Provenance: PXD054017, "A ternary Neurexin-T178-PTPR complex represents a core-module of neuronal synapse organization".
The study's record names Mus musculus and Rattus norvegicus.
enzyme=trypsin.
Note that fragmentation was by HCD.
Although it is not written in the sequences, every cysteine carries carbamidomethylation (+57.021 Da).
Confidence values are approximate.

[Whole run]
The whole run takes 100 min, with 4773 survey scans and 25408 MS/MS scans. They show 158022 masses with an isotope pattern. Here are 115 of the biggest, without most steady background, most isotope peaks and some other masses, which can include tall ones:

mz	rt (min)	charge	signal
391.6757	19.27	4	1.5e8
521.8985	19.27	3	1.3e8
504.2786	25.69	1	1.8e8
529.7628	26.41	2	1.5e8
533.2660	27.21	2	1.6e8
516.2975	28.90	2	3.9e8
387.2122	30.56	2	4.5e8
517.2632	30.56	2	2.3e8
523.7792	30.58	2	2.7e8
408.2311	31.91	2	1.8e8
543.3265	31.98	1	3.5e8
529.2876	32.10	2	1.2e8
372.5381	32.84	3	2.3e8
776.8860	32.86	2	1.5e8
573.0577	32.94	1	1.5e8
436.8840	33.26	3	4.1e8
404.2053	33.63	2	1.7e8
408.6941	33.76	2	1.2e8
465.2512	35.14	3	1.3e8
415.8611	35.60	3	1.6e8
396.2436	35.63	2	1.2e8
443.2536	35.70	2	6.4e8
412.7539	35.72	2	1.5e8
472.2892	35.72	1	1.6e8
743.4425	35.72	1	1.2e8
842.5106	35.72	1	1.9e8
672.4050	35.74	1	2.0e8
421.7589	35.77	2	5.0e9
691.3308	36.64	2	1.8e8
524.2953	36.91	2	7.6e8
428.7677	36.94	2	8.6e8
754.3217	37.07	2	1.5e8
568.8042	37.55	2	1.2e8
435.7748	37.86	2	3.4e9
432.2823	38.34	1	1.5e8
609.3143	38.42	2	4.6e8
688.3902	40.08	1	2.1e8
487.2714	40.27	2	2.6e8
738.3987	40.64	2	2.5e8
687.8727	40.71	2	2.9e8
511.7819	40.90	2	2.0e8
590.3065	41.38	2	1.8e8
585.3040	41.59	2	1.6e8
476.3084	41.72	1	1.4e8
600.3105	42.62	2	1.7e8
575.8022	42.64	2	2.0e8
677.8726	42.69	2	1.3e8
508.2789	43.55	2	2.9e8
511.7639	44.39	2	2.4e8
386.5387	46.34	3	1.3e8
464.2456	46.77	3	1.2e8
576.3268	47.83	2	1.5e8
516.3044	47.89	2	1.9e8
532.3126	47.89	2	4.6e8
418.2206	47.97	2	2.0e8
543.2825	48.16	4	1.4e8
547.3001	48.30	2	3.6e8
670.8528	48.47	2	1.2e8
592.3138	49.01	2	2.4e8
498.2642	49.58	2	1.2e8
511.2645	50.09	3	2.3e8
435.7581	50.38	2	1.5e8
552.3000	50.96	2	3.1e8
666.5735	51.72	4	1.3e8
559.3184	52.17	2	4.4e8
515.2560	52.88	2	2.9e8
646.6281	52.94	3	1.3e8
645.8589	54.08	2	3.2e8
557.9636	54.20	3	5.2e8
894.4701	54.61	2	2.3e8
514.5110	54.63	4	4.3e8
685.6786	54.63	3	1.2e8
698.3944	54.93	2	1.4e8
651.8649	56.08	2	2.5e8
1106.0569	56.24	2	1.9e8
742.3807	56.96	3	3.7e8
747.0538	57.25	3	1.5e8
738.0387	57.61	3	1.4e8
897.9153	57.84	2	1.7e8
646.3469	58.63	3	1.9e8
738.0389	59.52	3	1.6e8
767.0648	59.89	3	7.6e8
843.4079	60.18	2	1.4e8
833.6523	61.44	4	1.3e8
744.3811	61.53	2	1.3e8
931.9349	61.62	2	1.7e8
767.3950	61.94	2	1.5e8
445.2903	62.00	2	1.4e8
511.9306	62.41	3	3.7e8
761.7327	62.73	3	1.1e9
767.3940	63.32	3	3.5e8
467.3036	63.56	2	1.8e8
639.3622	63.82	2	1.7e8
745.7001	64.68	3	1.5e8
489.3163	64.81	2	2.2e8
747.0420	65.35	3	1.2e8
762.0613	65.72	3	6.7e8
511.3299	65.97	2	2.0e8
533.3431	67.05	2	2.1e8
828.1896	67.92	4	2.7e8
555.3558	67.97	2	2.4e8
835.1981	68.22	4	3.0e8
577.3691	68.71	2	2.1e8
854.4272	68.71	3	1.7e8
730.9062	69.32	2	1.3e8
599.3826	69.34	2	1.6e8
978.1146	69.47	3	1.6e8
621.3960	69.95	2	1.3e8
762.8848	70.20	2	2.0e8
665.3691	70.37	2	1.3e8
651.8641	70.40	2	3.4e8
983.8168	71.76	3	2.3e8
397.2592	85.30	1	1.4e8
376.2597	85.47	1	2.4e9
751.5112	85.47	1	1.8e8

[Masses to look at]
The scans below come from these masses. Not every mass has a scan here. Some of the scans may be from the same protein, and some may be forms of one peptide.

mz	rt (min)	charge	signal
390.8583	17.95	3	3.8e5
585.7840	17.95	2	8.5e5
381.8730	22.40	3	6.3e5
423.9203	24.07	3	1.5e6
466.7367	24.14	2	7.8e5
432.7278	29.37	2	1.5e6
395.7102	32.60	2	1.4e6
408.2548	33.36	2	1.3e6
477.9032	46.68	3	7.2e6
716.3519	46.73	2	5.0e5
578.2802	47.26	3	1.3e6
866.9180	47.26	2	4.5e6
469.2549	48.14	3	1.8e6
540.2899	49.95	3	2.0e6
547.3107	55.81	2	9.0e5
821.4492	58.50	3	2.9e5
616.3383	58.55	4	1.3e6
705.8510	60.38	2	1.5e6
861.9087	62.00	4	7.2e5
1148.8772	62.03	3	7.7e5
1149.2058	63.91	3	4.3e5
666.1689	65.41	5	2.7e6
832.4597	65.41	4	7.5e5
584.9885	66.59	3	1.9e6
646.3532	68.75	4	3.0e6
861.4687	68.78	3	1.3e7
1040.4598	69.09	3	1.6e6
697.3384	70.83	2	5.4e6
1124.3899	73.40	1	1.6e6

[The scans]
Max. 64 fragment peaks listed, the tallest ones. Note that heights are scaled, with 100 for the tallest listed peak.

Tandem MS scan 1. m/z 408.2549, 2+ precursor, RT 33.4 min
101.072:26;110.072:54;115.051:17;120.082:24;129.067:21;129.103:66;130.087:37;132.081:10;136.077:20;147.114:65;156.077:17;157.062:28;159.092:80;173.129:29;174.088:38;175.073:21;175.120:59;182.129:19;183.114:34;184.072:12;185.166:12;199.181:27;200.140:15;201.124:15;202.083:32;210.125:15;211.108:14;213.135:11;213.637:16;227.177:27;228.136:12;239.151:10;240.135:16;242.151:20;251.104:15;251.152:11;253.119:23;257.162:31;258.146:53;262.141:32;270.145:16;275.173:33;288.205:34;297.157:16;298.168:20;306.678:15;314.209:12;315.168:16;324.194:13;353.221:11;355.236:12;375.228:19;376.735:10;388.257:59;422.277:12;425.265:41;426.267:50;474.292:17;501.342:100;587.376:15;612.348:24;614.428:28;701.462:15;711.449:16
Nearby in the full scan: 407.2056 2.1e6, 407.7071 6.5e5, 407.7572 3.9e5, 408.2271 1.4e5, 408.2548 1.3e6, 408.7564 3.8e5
Assigned peaks: 101.072 = imm. Q; 129.103 = y1-H2O; 130.087 = y1-NH3; 147.114 = y1; 174.088 = a2; 184.072 = b2-H2O; 202.083 = b2; 257.162 = y2-H2O; 258.146 = y2-NH3; 275.173 = y2; 297.157 = b3-H2O; 314.209 = internal-SIL; 315.168 = b3; 355.236 = internal-LLQ; 388.257 = y3; 501.342 = y4; 614.428 = y5; 701.462 = y6
Best match: NSILLQK - 99%
Protein: Potassium/sodium hyperpolarization-activated cyclic nucleotide-gated channel 1 (Hcn1, Q9JKB0, Rattus norvegicus)

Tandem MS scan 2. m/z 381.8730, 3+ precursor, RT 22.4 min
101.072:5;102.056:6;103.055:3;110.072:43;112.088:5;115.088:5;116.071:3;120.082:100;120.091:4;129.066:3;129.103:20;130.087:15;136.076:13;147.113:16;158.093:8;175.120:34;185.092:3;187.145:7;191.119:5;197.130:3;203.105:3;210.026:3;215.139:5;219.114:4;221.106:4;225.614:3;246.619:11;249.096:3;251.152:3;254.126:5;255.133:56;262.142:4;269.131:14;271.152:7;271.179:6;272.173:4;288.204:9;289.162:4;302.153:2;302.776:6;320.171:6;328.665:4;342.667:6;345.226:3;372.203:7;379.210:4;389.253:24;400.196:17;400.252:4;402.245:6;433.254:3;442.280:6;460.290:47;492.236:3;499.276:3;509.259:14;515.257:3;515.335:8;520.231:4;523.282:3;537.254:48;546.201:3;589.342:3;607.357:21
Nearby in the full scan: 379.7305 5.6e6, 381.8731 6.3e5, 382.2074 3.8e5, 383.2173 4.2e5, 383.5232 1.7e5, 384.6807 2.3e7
Assigned peaks: 102.056 = imm. E; 110.072 = imm. H; 112.088 = imm. R-NH3; 120.082 = imm. F; 158.093 = y1-NH3; 175.120 = y1; 187.145 = internal-TI-CO; 191.119 = internal-FA-CO; 197.130 = internal-TI-H2O; 215.139 = internal-TI; 219.114 = internal-FA; 254.126 = b2-NH3; 269.131 = b4(2+); 271.152 = b2; 271.179 = y2-NH3; 288.204 = y2; 342.667 = b5(2+); 372.203 = a3; 389.253 = y3; 400.196 = b3; 442.280 = y4-H2O; 460.290 = y4; 509.259 = a4; 520.231 = b4-NH3; 537.254 = b4; 589.342 = y5-H2O; 607.357 = y5
Best match: NREHFATIR - 99%
Protein: Serine/threonine-protein kinase TAO1 (Taok1, Q5F2E8, Mus musculus)

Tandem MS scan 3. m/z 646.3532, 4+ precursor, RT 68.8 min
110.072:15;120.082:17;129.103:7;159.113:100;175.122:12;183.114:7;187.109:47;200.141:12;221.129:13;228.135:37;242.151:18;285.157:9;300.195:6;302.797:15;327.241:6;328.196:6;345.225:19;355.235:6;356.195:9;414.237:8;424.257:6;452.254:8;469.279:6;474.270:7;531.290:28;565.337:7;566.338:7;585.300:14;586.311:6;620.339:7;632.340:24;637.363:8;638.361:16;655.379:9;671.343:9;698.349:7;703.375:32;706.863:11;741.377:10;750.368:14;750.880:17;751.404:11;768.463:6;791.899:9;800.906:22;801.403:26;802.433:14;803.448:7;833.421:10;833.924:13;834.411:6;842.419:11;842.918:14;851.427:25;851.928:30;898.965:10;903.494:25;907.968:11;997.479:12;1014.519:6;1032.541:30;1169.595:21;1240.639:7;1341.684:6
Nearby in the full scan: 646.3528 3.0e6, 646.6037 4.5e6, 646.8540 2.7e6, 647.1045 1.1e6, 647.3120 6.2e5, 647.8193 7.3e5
Assigned peaks: 110.072 = imm. H; 159.113 = a2; 175.122 = y1; 187.109 = b2; 200.141 = internal-LN-CO; 228.135 = internal-LN; 242.151 = internal-LGA; 285.157 = internal-NLG; 300.195 = b3; 328.196 = y3-NH3; 345.225 = y3; 355.235 = internal-LGAL; 356.195 = internal-NLGA; 414.237 = b4; 452.254 = y9(2+); 474.270 = y4; 531.290 = y5; 566.338 = b6-H2O; 585.300 = y11(2+); 632.340 = y6; 637.363 = b7-H2O; 638.361 = b7-NH3; 655.379 = b7; 671.343 = y13(2+); 698.349 = y14-NH3(2+); 703.375 = y7; 706.863 = y14(2+); 741.377 = y15-H2O(2+); 750.368 = y15(2+); 768.463 = b8; 791.899 = y16-H2O(2+); 800.906 = y16(2+); 801.403 = y16(2+) iso1; 842.419 = y17-H2O(2+); 842.918 = y17-NH3(2+); 851.427 = y17(2+); 851.928 = y17(2+) iso1; 898.965 = y18-H2O(2+); 903.494 = y9; 907.968 = y18(2+); 1014.519 = y10-H2O; 1032.541 = y10; 1169.595 = y11; 1240.639 = y12; 1341.684 = y13
Best match: SVLNLGALLTTSATAHETVATGEGLR - 99%
Protein: Tripartite motif-containing protein 3 (Trim3, Q9R1R2, Mus musculus)

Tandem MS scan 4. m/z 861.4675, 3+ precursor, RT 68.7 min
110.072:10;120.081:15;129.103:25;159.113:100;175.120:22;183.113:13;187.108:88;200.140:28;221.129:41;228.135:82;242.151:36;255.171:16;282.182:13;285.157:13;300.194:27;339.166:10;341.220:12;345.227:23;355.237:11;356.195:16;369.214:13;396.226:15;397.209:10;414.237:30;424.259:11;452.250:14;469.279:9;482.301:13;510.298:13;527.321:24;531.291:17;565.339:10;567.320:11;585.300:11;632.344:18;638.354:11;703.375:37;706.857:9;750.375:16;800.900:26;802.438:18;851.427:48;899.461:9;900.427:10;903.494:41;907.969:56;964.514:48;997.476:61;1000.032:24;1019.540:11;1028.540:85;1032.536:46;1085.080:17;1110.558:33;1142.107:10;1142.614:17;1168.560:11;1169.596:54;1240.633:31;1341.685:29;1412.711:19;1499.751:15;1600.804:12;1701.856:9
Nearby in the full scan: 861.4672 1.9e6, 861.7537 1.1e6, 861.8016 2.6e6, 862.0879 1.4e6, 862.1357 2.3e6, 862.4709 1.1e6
The same neutral mass as scan 3, in a different charge state and at about the same time. The peaks in common include that scan's y11(2+), y12, y13, y14(2+), y15(2+), y16(2+), y17(2+) and y18(2+).
Assigned peaks: 110.072 = imm. H; 159.113 = a2; 175.120 = y1; 187.108 = b2; 200.140 = internal-LN-CO; 228.135 = internal-LN; 242.151 = internal-LGA; 282.182 = b3-H2O; 285.157 = internal-NLG; 300.194 = b3; 341.220 = internal-LNL; 345.227 = y3; 355.237 = internal-LGAL; 356.195 = internal-NLGA; 396.226 = b4-H2O; 397.209 = b4-NH3; 414.237 = b4; 452.250 = y9(2+); 510.298 = b5-NH3; 527.321 = b5; 531.291 = y5; 567.320 = b6-NH3; 585.300 = y11(2+); 632.344 = y6; 638.354 = b7-NH3; 703.375 = y7; 706.857 = y14(2+); 750.375 = y15(2+); 800.900 = y16(2+); 802.438 = y8; 851.427 = y17(2+); 899.461 = y18-NH3(2+); 903.494 = y9; 907.969 = y18(2+); 964.514 = y19(2+); 1000.032 = y20(2+); 1019.540 = y21-H2O(2+); 1028.540 = y21(2+); 1032.536 = y10; 1085.080 = y22(2+); 1142.107 = y23(2+); 1142.614 = y23(2+) iso1; 1169.596 = y11; 1240.633 = y12; 1341.685 = y13; 1412.711 = y14; 1499.751 = y15; 1600.804 = y16; 1701.856 = y17
Best match: SVLNLGALLTTSATAHETVATGEGLR - 99%
Protein: Tripartite motif-containing protein 3 (Trim3, Q9R1R2, Mus musculus)

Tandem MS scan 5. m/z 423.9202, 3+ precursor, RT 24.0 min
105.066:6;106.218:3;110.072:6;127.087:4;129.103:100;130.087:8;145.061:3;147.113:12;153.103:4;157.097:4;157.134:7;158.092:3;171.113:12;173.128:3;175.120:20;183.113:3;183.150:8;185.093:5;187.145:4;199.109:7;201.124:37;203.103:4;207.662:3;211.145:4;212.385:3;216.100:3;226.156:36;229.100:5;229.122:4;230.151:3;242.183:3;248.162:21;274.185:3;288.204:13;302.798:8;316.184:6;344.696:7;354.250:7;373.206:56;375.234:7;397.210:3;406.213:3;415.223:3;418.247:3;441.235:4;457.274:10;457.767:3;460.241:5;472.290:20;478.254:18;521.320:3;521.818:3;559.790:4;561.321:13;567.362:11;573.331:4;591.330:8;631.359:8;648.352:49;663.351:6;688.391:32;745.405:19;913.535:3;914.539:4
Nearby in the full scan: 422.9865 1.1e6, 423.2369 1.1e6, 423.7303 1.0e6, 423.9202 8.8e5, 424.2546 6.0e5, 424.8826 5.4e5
Assigned peaks: 129.103 = y1-H2O; 130.087 = y1-NH3; 147.113 = y1; 201.124 = a2; 229.122 = b2; 230.151 = y2-H2O; 248.162 = y2; 344.696 = y6(2+); 354.250 = internal-KPK; 418.247 = precursor-NH3(3+); 441.235 = internal-PITE; 457.274 = y8(2+); 460.241 = y4-H2O; 478.254 = y4; 521.320 = y9(2+); 521.818 = y9(2+) iso1; 573.331 = y5-H2O; 591.330 = y5; 688.391 = y6; 913.535 = y8; 914.539 = y8 iso1
Best match: DLKPKPITETK - 99%
Protein: Microtubule-associated protein 4 (Map4, Q5M7W5, Rattus norvegicus)

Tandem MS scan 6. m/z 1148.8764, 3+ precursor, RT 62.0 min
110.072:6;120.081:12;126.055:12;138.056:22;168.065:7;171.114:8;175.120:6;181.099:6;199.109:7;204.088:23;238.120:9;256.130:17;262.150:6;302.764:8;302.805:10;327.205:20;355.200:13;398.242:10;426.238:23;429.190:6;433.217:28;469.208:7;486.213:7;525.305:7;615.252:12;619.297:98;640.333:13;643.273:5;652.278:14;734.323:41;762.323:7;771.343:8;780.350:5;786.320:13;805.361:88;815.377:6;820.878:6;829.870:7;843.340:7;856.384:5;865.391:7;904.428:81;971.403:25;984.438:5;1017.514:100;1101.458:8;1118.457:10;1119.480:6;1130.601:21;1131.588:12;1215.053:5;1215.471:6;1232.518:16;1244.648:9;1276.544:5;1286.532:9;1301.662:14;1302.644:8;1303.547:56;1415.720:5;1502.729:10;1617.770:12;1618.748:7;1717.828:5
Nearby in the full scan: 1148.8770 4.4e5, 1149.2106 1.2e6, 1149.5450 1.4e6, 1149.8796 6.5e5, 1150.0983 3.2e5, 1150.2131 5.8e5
Assigned peaks: 110.072 = imm. H; 120.081 = imm. F; 171.114 = internal-VA; 175.120 = y1; 181.099 = internal-PT-H2O; 199.109 = internal-PT; 238.120 = internal-PTG-H2O; 256.130 = internal-PTG; 262.150 = y2; 327.205 = internal-GVAV; 355.200 = internal-PTGV; 398.242 = internal-GNII; 426.238 = internal-PTGVA; 429.190 = b4; 433.217 = y4; 486.213 = b5; 525.305 = internal-PTGVAV; 615.252 = b6; 619.297 = y5; 643.273 = b13-H2O(2+); 652.278 = b13(2+); 734.323 = y6; 786.320 = b8; 805.361 = y7; 843.340 = b9; 856.384 = b18-NH3(2+); 904.428 = y8; 971.403 = b10; 1017.514 = y9; 1118.457 = b11; 1130.601 = y10; 1215.471 = b12-NH3; 1232.518 = b12; 1244.648 = y11; 1286.532 = b13-NH3; 1301.662 = y12; 1303.547 = b13; 1415.720 = y13; 1502.729 = y14; 1617.770 = y15
Best match: FGSHGEGNGQFNAPTGVAVDSNGNIIVADWGNSR - 99%
Protein: Tripartite motif-containing protein 3 (Trim3, Q9R1R2, Mus musculus)

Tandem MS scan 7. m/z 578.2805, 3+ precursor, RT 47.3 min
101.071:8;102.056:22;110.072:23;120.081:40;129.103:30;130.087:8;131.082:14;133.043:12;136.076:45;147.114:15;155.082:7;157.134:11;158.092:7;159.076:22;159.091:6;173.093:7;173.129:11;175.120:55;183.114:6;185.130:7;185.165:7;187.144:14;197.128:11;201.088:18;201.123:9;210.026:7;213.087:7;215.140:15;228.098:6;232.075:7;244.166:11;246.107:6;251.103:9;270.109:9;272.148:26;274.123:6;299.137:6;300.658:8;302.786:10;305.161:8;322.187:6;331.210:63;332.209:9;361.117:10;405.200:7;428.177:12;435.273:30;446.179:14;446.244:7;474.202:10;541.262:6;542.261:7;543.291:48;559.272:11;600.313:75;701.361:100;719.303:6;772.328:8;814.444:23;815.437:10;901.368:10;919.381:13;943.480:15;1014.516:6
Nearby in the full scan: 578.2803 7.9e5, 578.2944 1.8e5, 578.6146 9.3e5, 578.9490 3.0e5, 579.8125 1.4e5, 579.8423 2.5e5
Assigned peaks: 102.056 = imm. E; 131.082 = a2; 133.043 = imm. C(cam); 155.082 = internal-GP; 158.092 = y1-NH3; 159.076 = b2; 173.093 = internal-AE-CO; 175.120 = y1; 187.144 = internal-IT-CO; 197.128 = internal-IT-H2O; 201.088 = internal-AE; 213.087 = internal-PD; 215.140 = internal-IT; 228.098 = b3-H2O; 232.075 = internal-CA; 246.107 = b3; 270.109 = internal-GPD; 272.148 = y5(2+); 274.123 = internal-LC; 299.137 = b4-H2O; 300.658 = y6(2+); 331.210 = y3; 361.117 = internal-CAE; 428.177 = b5-H2O; 446.244 = y4; 474.202 = internal-AELC; 541.262 = b6-H2O; 543.291 = y5; 559.272 = b6; 600.313 = y6; 701.361 = y7; 719.303 = b7; 772.328 = b8-H2O; 814.444 = y8; 901.368 = b9-H2O; 919.381 = b9; 943.480 = y9; 1014.516 = y10
Best match: TGSAELCAEITGPDGVR - 99%
Protein: Tripartite motif-containing protein 3 (Trim3, Q9R1R2, Mus musculus)

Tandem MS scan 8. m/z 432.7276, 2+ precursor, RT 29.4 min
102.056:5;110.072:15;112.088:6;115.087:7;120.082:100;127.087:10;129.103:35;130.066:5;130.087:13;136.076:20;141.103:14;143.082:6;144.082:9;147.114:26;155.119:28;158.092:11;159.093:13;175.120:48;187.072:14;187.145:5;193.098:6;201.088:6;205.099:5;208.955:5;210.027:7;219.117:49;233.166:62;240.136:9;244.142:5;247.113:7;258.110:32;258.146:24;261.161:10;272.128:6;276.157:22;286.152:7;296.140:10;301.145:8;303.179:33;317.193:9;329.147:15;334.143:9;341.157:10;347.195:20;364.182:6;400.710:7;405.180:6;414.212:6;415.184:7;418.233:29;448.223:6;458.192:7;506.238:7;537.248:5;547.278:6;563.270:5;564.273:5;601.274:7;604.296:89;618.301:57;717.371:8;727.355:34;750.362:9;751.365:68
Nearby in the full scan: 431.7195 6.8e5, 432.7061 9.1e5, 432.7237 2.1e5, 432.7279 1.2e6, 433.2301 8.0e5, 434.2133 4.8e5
Assigned peaks: 102.056 = imm. E; 115.087 = internal-AA-CO; 120.082 = imm. F; 129.103 = y1-H2O; 130.087 = y1-NH3; 143.082 = internal-AA; 147.114 = y1; 187.072 = internal-GE; 201.088 = internal-EA; 205.099 = internal-FG; 233.166 = a2; 258.110 = internal-GEA; 258.146 = y2-H2O; 261.161 = b2; 272.128 = internal-EAA; 276.157 = y2; 329.147 = internal-GEAA; 334.143 = internal-FGE; 347.195 = y3; 405.180 = internal-FGEA; 418.233 = y4; 547.278 = y5; 604.296 = y6; 751.365 = y7
Best match: IFGEAAEK - 99%
Protein: Neurofibromin (Nf1, P97526, Rattus norvegicus)

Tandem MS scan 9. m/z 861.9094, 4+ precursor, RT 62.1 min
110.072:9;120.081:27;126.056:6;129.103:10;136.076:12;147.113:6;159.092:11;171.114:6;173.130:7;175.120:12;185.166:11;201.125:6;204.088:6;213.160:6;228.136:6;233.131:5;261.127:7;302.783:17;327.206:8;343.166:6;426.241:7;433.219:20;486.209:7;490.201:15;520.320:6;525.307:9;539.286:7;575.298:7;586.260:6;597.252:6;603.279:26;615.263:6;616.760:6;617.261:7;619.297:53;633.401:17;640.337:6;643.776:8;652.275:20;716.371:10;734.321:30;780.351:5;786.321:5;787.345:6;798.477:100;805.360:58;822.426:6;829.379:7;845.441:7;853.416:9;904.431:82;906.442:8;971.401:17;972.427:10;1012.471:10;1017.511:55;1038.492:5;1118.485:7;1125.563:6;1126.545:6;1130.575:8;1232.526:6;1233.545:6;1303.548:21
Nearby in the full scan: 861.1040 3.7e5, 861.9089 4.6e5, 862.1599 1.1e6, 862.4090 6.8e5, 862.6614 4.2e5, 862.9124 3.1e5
The same neutral mass as scan 6, at another charge and at about the same time. Recurring here: scan 6's y1, y4, y5, y6, y7, y8, y9 and y10.
Assigned peaks: 110.072 = imm. H; 120.081 = imm. F; 159.092 = imm. W; 171.114 = internal-VA; 175.120 = y1; 185.166 = internal-IV-CO; 213.160 = internal-IV; 228.136 = internal-NI; 327.206 = internal-GVAV; 433.219 = y4; 486.209 = b5; 525.307 = internal-PTGVAV; 597.252 = b6-H2O; 615.263 = b6; 616.760 = b12(2+); 617.261 = b12(2+) iso1; 619.297 = y5; 643.776 = b13-NH3(2+); 652.275 = b13(2+); 734.321 = y6; 786.321 = b8; 787.345 = y7-H2O; 805.360 = y7; 829.379 = b17(2+); 904.431 = y8; 971.401 = b10; 1017.511 = y9; 1118.485 = b11; 1130.575 = y10; 1232.526 = b12; 1303.548 = b13
Best match: FGSHGEGNGQFNAPTGVAVDSNGNIIVADWGNSR - 90%
Protein: Tripartite motif-containing protein 3 (Trim3, Q9R1R2, Mus musculus)

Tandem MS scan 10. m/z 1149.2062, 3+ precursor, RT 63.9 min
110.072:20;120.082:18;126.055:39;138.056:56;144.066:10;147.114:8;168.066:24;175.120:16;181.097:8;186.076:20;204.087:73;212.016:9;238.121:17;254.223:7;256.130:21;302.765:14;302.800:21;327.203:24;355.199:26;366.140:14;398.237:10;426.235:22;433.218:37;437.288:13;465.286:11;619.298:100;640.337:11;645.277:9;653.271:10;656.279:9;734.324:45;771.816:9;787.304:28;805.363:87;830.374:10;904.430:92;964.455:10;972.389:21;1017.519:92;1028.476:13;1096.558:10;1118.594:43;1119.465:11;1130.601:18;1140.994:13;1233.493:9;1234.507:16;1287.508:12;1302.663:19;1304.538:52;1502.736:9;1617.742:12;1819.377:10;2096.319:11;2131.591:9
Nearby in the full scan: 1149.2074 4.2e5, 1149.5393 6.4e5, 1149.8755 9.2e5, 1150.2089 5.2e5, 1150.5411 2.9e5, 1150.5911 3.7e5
Against scan 9, this peptide measures about 0.99 Da heavier. The peaks in common include that scan's y1, y4, y5, y6, y7, y8, y9 and y10. Shifted by that mass: scan 9's b8 to 787.304, b10 to 972.389, b11 to 1119.465, b12 to 1233.493, b13 to 1304.538.
Assigned peaks: 110.072 = imm. H; 120.082 = imm. F; 175.120 = y1; 238.121 = internal-PTG-H2O; 256.130 = internal-PTG; 327.203 = internal-GVAV; 355.199 = internal-PTGV; 426.235 = internal-PTGVA; 433.218 = y4; 619.298 = y5; 734.324 = y6; 771.816 = b16-NH3(2+); 787.304 = b8; 805.363 = y7; 904.430 = y8; 972.389 = b10; 1017.519 = y9; 1119.465 = b11; 1130.601 = y10; 1233.493 = b12; 1287.508 = b13-NH3; 1304.538 = b13; 1502.736 = y14
Best match: FGSHGEGN(+0.98)GQFNAPTGVAVDSNGNIIVADWGNSR - 80%; else something else - 20%
Protein: Tripartite motif-containing protein 3 (Trim3, Q9R1R2, Mus musculus), if the peptide is right

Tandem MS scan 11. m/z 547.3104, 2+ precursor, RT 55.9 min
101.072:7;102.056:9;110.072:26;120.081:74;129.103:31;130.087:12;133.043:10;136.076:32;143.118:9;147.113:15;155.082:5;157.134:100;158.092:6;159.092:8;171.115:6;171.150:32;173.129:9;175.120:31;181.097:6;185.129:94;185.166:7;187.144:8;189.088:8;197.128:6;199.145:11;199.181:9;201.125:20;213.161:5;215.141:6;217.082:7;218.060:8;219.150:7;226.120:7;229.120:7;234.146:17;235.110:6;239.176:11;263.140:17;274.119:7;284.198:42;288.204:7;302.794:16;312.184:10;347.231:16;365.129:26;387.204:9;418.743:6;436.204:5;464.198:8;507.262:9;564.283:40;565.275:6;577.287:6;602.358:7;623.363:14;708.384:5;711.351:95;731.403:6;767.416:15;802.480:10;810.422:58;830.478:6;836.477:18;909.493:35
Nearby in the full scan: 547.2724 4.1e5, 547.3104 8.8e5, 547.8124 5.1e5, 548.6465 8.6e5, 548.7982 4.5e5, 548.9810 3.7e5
Assigned peaks: 120.081 = imm. F; 129.103 = y1-H2O; 130.087 = y1-NH3; 133.043 = imm. C(cam); 147.113 = y1; 157.134 = a2; 171.150 = internal-VV-CO; 173.129 = internal-IS-CO; 185.129 = b2; 185.166 = internal-LV-CO; 199.145 = internal-VV; 201.125 = internal-IS; 213.161 = internal-LV; 218.060 = internal-GC; 234.146 = y2; 284.198 = b3; 347.231 = y3; 365.129 = internal-FGC; 464.198 = internal-VFGC; 507.262 = y4; 564.283 = y5; 711.351 = y6; 810.422 = y7; 909.493 = y8
Best match: ALVVFGCISK - 99%
Protein: Neurofibromin (Nf1, P97526, Rattus norvegicus)

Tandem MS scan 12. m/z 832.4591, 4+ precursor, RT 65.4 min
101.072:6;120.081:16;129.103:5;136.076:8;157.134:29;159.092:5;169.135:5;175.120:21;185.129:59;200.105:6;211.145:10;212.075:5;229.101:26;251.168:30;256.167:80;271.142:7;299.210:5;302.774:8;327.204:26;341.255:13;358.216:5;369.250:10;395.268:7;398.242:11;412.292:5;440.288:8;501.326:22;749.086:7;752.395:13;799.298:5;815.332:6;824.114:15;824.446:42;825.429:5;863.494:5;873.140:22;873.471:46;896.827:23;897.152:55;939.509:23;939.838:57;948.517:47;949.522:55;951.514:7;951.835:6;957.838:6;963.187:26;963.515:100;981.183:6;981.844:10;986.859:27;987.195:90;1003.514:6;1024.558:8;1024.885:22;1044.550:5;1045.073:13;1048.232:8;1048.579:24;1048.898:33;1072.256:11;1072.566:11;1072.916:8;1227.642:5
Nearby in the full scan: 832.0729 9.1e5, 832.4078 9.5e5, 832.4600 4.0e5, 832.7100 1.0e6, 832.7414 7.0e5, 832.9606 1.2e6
Assigned peaks: 101.072 = imm. Q; 120.081 = imm. F; 157.134 = a2; 175.120 = y1; 185.129 = b2; 251.168 = y4(2+); 256.167 = b3; 271.142 = internal-AAQ; 327.204 = internal-AALA; 341.255 = a4; 358.216 = y6(2+); 369.250 = b4; 412.292 = a5; 440.288 = b5; 501.326 = y4; 824.114 = y21(3+); 824.446 = y21(3+) iso1; 873.140 = y22(3+); 873.471 = y22(3+) iso1; 896.827 = y23(3+); 939.509 = y24(3+); 939.838 = y24(3+) iso1; 963.187 = y25(3+); 986.859 = y26(3+); 987.195 = y26(3+) iso1; 1024.558 = y27(3+); 1024.885 = y27(3+) iso1; 1048.232 = y28(3+)
Best match: LAALAAQAFPERPHENAQLELVLEVDGLRR - 90%
Protein: Tripartite motif-containing protein 3 (Trim3, Q9R1R2, Mus musculus)

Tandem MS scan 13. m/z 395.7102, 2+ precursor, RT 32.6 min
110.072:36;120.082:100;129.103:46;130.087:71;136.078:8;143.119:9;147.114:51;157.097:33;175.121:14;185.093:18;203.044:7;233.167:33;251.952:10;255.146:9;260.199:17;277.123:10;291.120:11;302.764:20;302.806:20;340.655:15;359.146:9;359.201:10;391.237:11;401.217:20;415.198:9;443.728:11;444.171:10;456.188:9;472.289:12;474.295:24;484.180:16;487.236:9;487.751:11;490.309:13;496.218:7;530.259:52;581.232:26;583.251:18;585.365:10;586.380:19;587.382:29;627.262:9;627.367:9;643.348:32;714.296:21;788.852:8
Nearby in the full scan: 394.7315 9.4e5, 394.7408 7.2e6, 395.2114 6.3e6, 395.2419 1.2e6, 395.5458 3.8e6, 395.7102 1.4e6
Assigned peaks: no ion series assigned
Best match: unknown

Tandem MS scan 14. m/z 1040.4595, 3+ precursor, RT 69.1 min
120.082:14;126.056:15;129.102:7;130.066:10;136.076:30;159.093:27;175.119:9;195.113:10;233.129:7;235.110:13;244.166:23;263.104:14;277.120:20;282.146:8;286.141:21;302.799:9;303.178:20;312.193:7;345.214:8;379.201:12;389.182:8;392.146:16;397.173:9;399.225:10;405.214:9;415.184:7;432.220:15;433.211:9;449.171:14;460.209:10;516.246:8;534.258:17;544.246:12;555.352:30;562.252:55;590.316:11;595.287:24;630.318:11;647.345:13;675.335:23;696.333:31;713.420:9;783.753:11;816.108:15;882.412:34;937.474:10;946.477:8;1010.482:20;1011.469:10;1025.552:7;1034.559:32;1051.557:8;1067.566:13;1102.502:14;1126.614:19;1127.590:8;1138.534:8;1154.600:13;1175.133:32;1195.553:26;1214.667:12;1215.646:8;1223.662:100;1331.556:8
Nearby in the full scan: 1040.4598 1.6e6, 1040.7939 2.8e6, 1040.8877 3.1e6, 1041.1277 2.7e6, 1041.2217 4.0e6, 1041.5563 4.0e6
Assigned peaks: 136.076 = imm. Y; 159.093 = imm. W; 175.119 = y1; 303.178 = y2; 389.182 = a3; 432.220 = y3; 595.287 = y4; 696.333 = y5; 882.412 = y6; 1010.482 = y7; 1102.502 = b8; 1138.534 = y8; 1195.553 = y9; 1331.556 = b10
Best match: ETWDDRWINDVEDSYGQQWTYEQR - 90%
Protein: Sodium/potassium-transporting ATPase subunit alpha-1 (Atp1a1, P06685, Rattus norvegicus)
Likely interfering peptide: GLDFEIPPPSPPLNLHELSGPAEGTPLTPK/3 at m/z 1040.89, with 244.166 = y2; 286.141 = b3; 345.214 = y3; 433.211 = b4; 555.352 = y5; 562.252 = b5; 675.335 = b6; 713.420 = y7; 1154.600 = y12

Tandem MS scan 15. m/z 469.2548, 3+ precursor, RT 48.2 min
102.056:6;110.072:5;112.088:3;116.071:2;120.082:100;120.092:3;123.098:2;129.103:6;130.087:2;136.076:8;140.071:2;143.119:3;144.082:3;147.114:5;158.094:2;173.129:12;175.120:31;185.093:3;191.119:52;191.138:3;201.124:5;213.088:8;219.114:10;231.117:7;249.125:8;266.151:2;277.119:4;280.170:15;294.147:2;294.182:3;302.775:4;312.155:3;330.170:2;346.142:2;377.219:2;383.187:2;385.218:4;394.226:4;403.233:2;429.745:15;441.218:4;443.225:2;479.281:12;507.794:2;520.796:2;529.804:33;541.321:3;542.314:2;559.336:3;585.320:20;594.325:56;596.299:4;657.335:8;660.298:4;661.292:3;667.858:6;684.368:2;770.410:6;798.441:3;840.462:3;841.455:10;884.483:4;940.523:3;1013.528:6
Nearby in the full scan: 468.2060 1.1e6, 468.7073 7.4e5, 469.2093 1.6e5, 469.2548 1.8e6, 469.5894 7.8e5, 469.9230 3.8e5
Assigned peaks: 102.056 = imm. E; 112.088 = imm. R-NH3; 120.082 = imm. F; 158.094 = y1-NH3; 173.129 = internal-TV-CO; 175.120 = y1; 191.119 = a2; 201.124 = internal-TV; 219.114 = b2; 249.125 = internal-FE-CO; 277.119 = internal-FE; 280.170 = y4(2+); 312.155 = internal-ETV-H2O; 330.170 = internal-ETV; 385.218 = y3-H2O; 394.226 = y6(2+); 403.233 = y3; 429.745 = y7(2+); 479.281 = y8(2+); 520.796 = y9-H2O(2+); 529.804 = y9(2+); 541.321 = y4-H2O; 559.336 = y4; 585.320 = y10-H2O(2+); 594.325 = y10(2+); 657.335 = y5-NH3; 667.858 = y11(2+); 841.455 = y7-NH3; 940.523 = y8-NH3
Best match: AFETVAIDRLDR - 70%; else AFETVALDRLDR - 25%
I/L variants: identical fragment masses.
Protein: Potassium/sodium hyperpolarization-activated cyclic nucleotide-gated channel 1 (Hcn1, Q9JKB0, Rattus norvegicus) (or a close relative)

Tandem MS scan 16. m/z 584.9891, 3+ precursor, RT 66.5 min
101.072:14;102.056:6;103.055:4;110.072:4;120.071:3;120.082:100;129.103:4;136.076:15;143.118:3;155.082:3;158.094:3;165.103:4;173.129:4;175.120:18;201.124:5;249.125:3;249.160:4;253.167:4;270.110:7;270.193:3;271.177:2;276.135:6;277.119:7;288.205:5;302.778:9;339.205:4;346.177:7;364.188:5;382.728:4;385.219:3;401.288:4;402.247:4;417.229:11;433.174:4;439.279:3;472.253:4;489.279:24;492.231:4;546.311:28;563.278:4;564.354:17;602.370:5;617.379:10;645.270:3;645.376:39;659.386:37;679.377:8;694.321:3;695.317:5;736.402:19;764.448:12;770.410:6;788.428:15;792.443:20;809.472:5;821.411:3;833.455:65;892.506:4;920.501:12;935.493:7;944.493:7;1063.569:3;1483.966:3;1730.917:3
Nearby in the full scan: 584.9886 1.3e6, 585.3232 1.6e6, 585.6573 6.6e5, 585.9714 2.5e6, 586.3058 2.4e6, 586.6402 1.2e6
Assigned peaks: 101.072 = imm. Q; 102.056 = imm. E; 120.082 = imm. F; 136.076 = imm. Y; 155.082 = internal-PG; 158.094 = y1-NH3; 175.120 = y1; 249.125 = internal-FE-CO; 253.167 = b2-NH3; 270.110 = internal-PGD; 270.193 = b2; 271.177 = y2-NH3; 276.135 = internal-FQ; 277.119 = internal-FE; 288.205 = y2; 401.288 = y3; 417.229 = y7(2+); 433.174 = internal-PGDY; 472.253 = y8-H2O(2+); 546.311 = b4; 564.354 = y4; 617.379 = a5; 645.376 = b5; 679.377 = y5; 736.402 = y6; 764.448 = a6; 792.443 = b6; 833.455 = y7; 892.506 = a7; 920.501 = b7; 944.493 = y8-NH3
Best match: LRFEVFQPGDYIIR - 99%
Protein: Potassium/sodium hyperpolarization-activated cyclic nucleotide-gated channel 1 (Hcn1, Q9JKB0, Rattus norvegicus) (or a close relative)

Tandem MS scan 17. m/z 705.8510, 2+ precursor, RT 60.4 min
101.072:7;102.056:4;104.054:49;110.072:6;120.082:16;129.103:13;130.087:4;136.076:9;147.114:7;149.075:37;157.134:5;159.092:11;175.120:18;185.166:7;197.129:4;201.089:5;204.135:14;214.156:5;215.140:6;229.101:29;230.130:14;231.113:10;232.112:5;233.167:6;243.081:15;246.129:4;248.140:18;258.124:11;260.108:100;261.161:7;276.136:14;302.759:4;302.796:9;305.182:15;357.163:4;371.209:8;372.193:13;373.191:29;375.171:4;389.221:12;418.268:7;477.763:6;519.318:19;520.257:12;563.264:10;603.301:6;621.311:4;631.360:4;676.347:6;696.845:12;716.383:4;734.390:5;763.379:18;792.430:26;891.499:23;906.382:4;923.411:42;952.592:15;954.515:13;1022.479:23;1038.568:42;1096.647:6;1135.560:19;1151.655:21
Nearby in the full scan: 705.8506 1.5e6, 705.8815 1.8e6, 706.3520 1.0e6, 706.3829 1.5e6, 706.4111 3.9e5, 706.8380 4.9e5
Assigned peaks: 101.072 = a1; 120.082 = imm. F; 175.120 = y1; 248.140 = a2; 258.124 = b2-H2O; 276.136 = b2; 371.209 = b3-H2O; 372.193 = b3-NH3; 373.191 = y6-H2O(2+); 389.221 = b3; 520.257 = internal-FLVC; 563.264 = y4; 676.347 = y5; 696.845 = precursor-H2O(2+); 763.379 = y6; 906.382 = y7-NH3; 923.411 = y7; 1022.479 = y8; 1135.560 = y9
Best match: QFLVCSICLDR - 99%
Protein: Tripartite motif-containing protein 3 (Trim3, Q9R1R2, Mus musculus)

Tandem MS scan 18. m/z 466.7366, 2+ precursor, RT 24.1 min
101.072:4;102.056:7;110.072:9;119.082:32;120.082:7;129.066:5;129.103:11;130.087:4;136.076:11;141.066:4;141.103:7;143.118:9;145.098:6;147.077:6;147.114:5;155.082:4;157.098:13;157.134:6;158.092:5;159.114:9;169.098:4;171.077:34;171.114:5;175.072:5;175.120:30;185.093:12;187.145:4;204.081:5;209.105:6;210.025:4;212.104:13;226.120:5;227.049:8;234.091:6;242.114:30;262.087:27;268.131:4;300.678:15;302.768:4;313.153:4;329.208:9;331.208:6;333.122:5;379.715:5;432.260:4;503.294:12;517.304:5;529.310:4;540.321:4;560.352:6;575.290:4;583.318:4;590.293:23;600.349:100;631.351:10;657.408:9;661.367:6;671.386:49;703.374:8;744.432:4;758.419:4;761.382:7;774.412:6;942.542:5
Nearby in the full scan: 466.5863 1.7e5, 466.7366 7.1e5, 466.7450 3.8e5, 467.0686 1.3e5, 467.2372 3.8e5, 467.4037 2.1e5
Assigned peaks: 158.092 = y1-NH3; 175.120 = y1; 226.120 = internal-APG; 234.091 = a2; 262.087 = b2; 300.678 = y6(2+); 313.153 = internal-PGAS; 333.122 = b3; 503.294 = y5; 583.318 = y6-NH3; 600.349 = y6; 671.386 = y7
Best match: TCAPGASLR - 99%
Protein: Neurofibromin (Nf1, P97526, Rattus norvegicus)
Likely interfering peptide: ASALGSDGVR/2 at m/z 466.75, with 331.208 = y3; 590.293 = y6; 703.374 = y7; 774.412 = y8

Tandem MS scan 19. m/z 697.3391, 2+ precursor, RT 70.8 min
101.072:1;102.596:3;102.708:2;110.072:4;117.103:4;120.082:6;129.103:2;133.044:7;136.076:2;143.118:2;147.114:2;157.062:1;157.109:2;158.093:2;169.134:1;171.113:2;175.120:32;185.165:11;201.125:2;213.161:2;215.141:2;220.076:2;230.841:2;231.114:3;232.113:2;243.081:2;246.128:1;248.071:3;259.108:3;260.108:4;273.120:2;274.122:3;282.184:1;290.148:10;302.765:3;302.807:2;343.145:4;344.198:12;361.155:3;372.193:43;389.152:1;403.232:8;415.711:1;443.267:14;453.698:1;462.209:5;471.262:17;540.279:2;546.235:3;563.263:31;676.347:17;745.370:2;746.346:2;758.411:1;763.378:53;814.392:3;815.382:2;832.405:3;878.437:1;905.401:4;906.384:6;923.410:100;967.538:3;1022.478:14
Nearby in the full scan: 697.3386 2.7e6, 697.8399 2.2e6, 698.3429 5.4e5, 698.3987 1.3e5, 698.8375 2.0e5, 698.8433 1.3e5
Relative to scan 17, this peptide measures about 17.02 Da lighter. Recurring here: scan 17's y1, y4, y5, y6, y7 and y8. Shifted by that mass: that scan's b2 to 259.108, b3 to 372.193.
Assigned peaks: 101.072 = imm. Q; 120.082 = imm. F; 133.044 = imm. C(cam); 157.109 = y1-H2O; 158.093 = y1-NH3; 175.120 = y1; 185.165 = internal-LV-CO; 201.125 = internal-SI; 213.161 = internal-LV; 220.076 = internal-CS-CO; 231.114 = a2; 232.113 = internal-VC-CO; 246.128 = internal-IC-CO; 248.071 = internal-CS; 259.108 = b2; 260.108 = internal-VC; 273.120 = y2-NH3; 274.122 = internal-IC; 290.148 = y2; 343.145 = internal-CSI-H2O; 344.198 = a3; 361.155 = internal-CSI; 372.193 = b3; 389.152 = internal-CLD; 403.232 = y3; 443.267 = a4; 453.698 = y7-NH3(2+); 462.209 = y7(2+); 471.262 = b4; 546.235 = y4-NH3; 563.263 = y4; 676.347 = y5; 745.370 = y6-H2O; 746.346 = y6-NH3; 763.378 = y6; 905.401 = y7-H2O; 906.384 = y7-NH3; 923.410 = y7; 1022.478 = y8
Best match: (-17.03)-QFLVCSICLDR - 99%
Protein: Tripartite motif-containing protein 3 (Trim3, Q9R1R2, Mus musculus)

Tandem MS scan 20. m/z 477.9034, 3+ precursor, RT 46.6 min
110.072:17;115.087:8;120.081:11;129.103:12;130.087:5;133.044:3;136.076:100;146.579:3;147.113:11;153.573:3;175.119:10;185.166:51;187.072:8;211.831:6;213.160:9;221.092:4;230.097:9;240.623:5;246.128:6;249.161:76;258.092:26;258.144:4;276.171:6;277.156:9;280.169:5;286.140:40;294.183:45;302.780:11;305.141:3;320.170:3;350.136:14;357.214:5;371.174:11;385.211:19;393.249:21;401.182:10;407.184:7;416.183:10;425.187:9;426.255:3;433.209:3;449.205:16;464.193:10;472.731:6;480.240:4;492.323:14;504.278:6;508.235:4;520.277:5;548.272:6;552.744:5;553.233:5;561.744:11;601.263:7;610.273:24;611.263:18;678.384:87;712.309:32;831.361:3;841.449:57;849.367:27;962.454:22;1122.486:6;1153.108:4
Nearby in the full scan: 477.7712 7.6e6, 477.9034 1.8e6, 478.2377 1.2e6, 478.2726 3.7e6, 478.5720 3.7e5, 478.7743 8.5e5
Assigned peaks: 110.072 = imm. H; 120.081 = imm. F; 133.044 = imm. C(cam); 175.119 = y1; 185.166 = a2; 213.160 = b2; 371.174 = internal-LPC; 407.184 = y9(3+); 416.183 = y6-H2O(2+); 425.187 = y6(2+); 464.193 = y3; 508.235 = internal-PCLH; 552.744 = y8-H2O(2+); 553.233 = y8-NH3(2+); 561.744 = y8(2+); 601.263 = y9-H2O(2+); 610.273 = y9(2+); 611.263 = y4; 712.309 = y5; 831.361 = y6-H2O; 849.367 = y6; 962.454 = y7; 1122.486 = y8
Best match: VLPCLHTFCER - 99%
Protein: Tripartite motif-containing protein 3 (Trim3, Q9R1R2, Mus musculus) (or a close relative)

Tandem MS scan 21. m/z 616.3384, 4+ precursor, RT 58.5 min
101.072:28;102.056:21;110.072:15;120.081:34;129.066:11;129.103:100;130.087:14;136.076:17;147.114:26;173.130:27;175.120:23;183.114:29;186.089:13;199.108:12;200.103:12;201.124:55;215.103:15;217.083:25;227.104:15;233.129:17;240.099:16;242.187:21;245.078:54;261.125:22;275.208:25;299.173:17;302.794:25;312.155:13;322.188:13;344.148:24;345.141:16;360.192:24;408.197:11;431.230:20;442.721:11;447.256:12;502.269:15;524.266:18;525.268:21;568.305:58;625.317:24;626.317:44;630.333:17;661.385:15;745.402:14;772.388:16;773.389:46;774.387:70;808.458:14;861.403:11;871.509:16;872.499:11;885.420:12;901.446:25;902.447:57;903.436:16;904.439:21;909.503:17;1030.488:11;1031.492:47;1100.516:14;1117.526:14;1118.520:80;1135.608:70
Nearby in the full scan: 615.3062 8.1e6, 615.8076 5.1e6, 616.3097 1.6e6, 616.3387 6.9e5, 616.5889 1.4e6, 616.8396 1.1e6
Assigned peaks: 101.072 = imm. Q; 102.056 = imm. E; 120.081 = imm. F; 129.103 = y1-H2O; 130.087 = y1-NH3; 136.076 = imm. Y; 147.114 = y1; 242.187 = b2; 275.208 = y2; 299.173 = internal-AQV; 322.188 = y6-H2O(2+); 344.148 = internal-VDE; 360.192 = internal-PYV; 431.230 = internal-PYVA; 447.256 = y4; 502.269 = internal-PYVAA; 568.305 = y10(2+); 661.385 = y6; 808.458 = y7; 871.509 = b8; 909.503 = y8; 1135.608 = y10
Best match: LKPYVAAQVDELPETFTLGDKK - 90%
Protein: Receptor-type tyrosine-protein phosphatase F (Ptprf, Q64604, Rattus norvegicus)

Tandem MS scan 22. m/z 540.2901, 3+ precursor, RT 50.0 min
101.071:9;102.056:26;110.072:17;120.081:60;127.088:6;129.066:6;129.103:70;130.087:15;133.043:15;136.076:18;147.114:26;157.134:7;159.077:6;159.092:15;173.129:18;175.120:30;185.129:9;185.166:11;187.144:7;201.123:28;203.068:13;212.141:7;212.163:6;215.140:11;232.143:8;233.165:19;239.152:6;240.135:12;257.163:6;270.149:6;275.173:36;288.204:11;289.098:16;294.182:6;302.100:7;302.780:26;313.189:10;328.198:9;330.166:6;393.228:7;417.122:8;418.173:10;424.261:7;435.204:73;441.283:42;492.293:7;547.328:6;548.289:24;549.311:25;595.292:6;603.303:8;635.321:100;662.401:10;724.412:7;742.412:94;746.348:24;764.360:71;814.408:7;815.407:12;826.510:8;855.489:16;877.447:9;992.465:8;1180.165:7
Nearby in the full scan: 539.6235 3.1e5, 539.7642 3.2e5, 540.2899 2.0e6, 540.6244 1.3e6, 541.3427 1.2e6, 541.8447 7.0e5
Assigned peaks: 101.071 = imm. Q; 102.056 = imm. E; 129.066 = internal-GA; 129.103 = y1-H2O; 130.087 = y1-NH3; 133.043 = imm. C(cam); 147.114 = y1; 157.134 = internal-AL-CO; 185.129 = internal-AL; 201.123 = y2-NH3; 203.068 = internal-SD; 212.141 = b4-H2O(2+); 239.152 = b2-H2O; 240.135 = b2-NH3; 257.163 = b2; 275.173 = y3; 289.098 = internal-CGA; 313.189 = internal-QAL; 328.198 = b3; 330.166 = internal-LES; 418.173 = y4-NH3; 424.261 = b4-NH3; 435.204 = y4; 441.283 = b4; 548.289 = y5; 635.321 = y6; 724.412 = b7-H2O; 742.412 = b7; 746.348 = y7-H2O; 764.360 = y7; 855.489 = b8; 877.447 = y8; 992.465 = y9
Best match: KQALVSDLESICGAK - 99%
Protein: Tripartite motif-containing protein 3 (Trim3, Q9R1R2, Mus musculus)

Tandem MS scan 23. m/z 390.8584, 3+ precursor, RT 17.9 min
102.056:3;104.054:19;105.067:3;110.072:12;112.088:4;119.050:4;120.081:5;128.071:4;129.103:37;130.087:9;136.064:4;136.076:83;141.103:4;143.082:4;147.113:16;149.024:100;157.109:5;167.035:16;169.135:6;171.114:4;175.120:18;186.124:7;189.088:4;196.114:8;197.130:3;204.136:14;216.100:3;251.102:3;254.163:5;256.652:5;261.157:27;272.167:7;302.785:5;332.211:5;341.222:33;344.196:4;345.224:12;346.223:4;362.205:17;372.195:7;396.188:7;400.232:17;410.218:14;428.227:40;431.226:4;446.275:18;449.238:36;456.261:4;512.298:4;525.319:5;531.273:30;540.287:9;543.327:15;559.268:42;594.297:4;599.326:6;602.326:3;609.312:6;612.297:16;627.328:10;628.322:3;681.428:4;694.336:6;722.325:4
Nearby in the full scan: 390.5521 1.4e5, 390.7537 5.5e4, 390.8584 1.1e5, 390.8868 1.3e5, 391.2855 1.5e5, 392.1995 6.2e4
Assigned peaks: 104.054 = imm. M; 112.088 = imm. R-NH3; 129.103 = y1-H2O; 130.087 = y1-NH3; 136.076 = imm. Y; 147.113 = y1; 186.124 = y2-H2O; 189.088 = internal-ST; 204.136 = y2; 216.100 = internal-TGG; 251.102 = internal-YS; 254.163 = b2; 261.157 = y3; 344.196 = y4-H2O; 362.205 = y4; 400.232 = a4; 410.218 = b4-H2O; 428.227 = b4; 431.226 = y5-H2O; 449.238 = y5; 531.273 = a5; 559.268 = b5; 594.297 = y6-H2O; 612.297 = y6; 694.336 = a6; 722.325 = b6
Best match: RPSSMYSTGGK - 99%
Protein: Tripartite motif-containing protein 3 (Trim3, Q9R1R2, Mus musculus)

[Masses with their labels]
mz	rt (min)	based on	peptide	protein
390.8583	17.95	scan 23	RPSSMYSTGGK	Trim3
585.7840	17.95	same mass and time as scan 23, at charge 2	RPSSMYSTGGK	Trim3
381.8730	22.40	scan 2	NREHFATIR	Taok1
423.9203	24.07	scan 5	DLKPKPITETK	Map4
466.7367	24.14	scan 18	TCAPGASLR	Nf1
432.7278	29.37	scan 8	IFGEAAEK	Nf1
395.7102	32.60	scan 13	unlabelled	-
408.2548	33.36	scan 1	NSILLQK	Hcn1
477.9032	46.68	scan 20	VLPCLHTFCER	Trim3 (or a close relative)
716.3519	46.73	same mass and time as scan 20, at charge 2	VLPCLHTFCER	Trim3 (or a close relative)
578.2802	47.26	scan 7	TGSAELCAEITGPDGVR	Trim3
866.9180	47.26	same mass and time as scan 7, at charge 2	TGSAELCAEITGPDGVR	Trim3
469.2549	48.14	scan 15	AFETVAIDRLDR (I or L uncertain)	Hcn1 (or a close relative)
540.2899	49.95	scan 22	KQALVSDLESICGAK	Trim3
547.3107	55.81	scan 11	ALVVFGCISK	Nf1
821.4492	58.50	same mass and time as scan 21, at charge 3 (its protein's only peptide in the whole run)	LKPYVAAQVDELPETFTLGDKK	Ptprf (rests on one peptide)
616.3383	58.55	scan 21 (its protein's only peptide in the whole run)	LKPYVAAQVDELPETFTLGDKK	Ptprf (rests on one peptide)
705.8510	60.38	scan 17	QFLVCSICLDR	Trim3
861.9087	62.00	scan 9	FGSHGEGNGQFNAPTGVAVDSNGNIIVADWGNSR	Trim3
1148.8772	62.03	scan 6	FGSHGEGNGQFNAPTGVAVDSNGNIIVADWGNSR	Trim3
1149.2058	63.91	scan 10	FGSHGEGN(+0.98)GQFNAPTGVAVDSNGNIIVADWGNSR (uncertain)	Trim3, if the peptide is right
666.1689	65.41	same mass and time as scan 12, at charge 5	LAALAAQAFPERPHENAQLELVLEVDGLRR	Trim3
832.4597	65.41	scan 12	LAALAAQAFPERPHENAQLELVLEVDGLRR	Trim3
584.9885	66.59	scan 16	LRFEVFQPGDYIIR	Hcn1 (or a close relative)
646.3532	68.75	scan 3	SVLNLGALLTTSATAHETVATGEGLR	Trim3
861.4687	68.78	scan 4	SVLNLGALLTTSATAHETVATGEGLR	Trim3
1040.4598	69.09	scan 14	ETWDDRWINDVEDSYGQQWTYEQR	Atp1a1
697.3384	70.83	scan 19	(-17.03)-QFLVCSICLDR	Trim3
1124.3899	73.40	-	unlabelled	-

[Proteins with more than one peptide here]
- Scans 1, 15 and 16: 3 peptides of Potassium/sodium hyperpolarization-activated cyclic nucleotide-gated channel 1 (Hcn1, Q9JKB0, Rattus norvegicus). These scans cover residues 480-493, 571-582 and 587-593 of its 902 residues. 2 of the peptides could also come from a close relative.
- Scans 3, 4, 6, 7, 9, 12, 17, 19, 20, 22 and 23: 8 peptides of Tripartite motif-containing protein 3 (Trim3, Q9R1R2, Mus musculus). These scans cover residues 18-28, 34-44, 216-230, 278-333, 357-373, 452-462 and 659-692 of its 744 residues. 1 of the peptides could also come from a close relative. Scan 10 may belong here too.
- Scans 8, 11 and 18: 3 peptides of Neurofibromin (Nf1, P97526, Rattus norvegicus). These scans cover residues 70-77, 653-661 and 2229-2238 of its 2820 residues.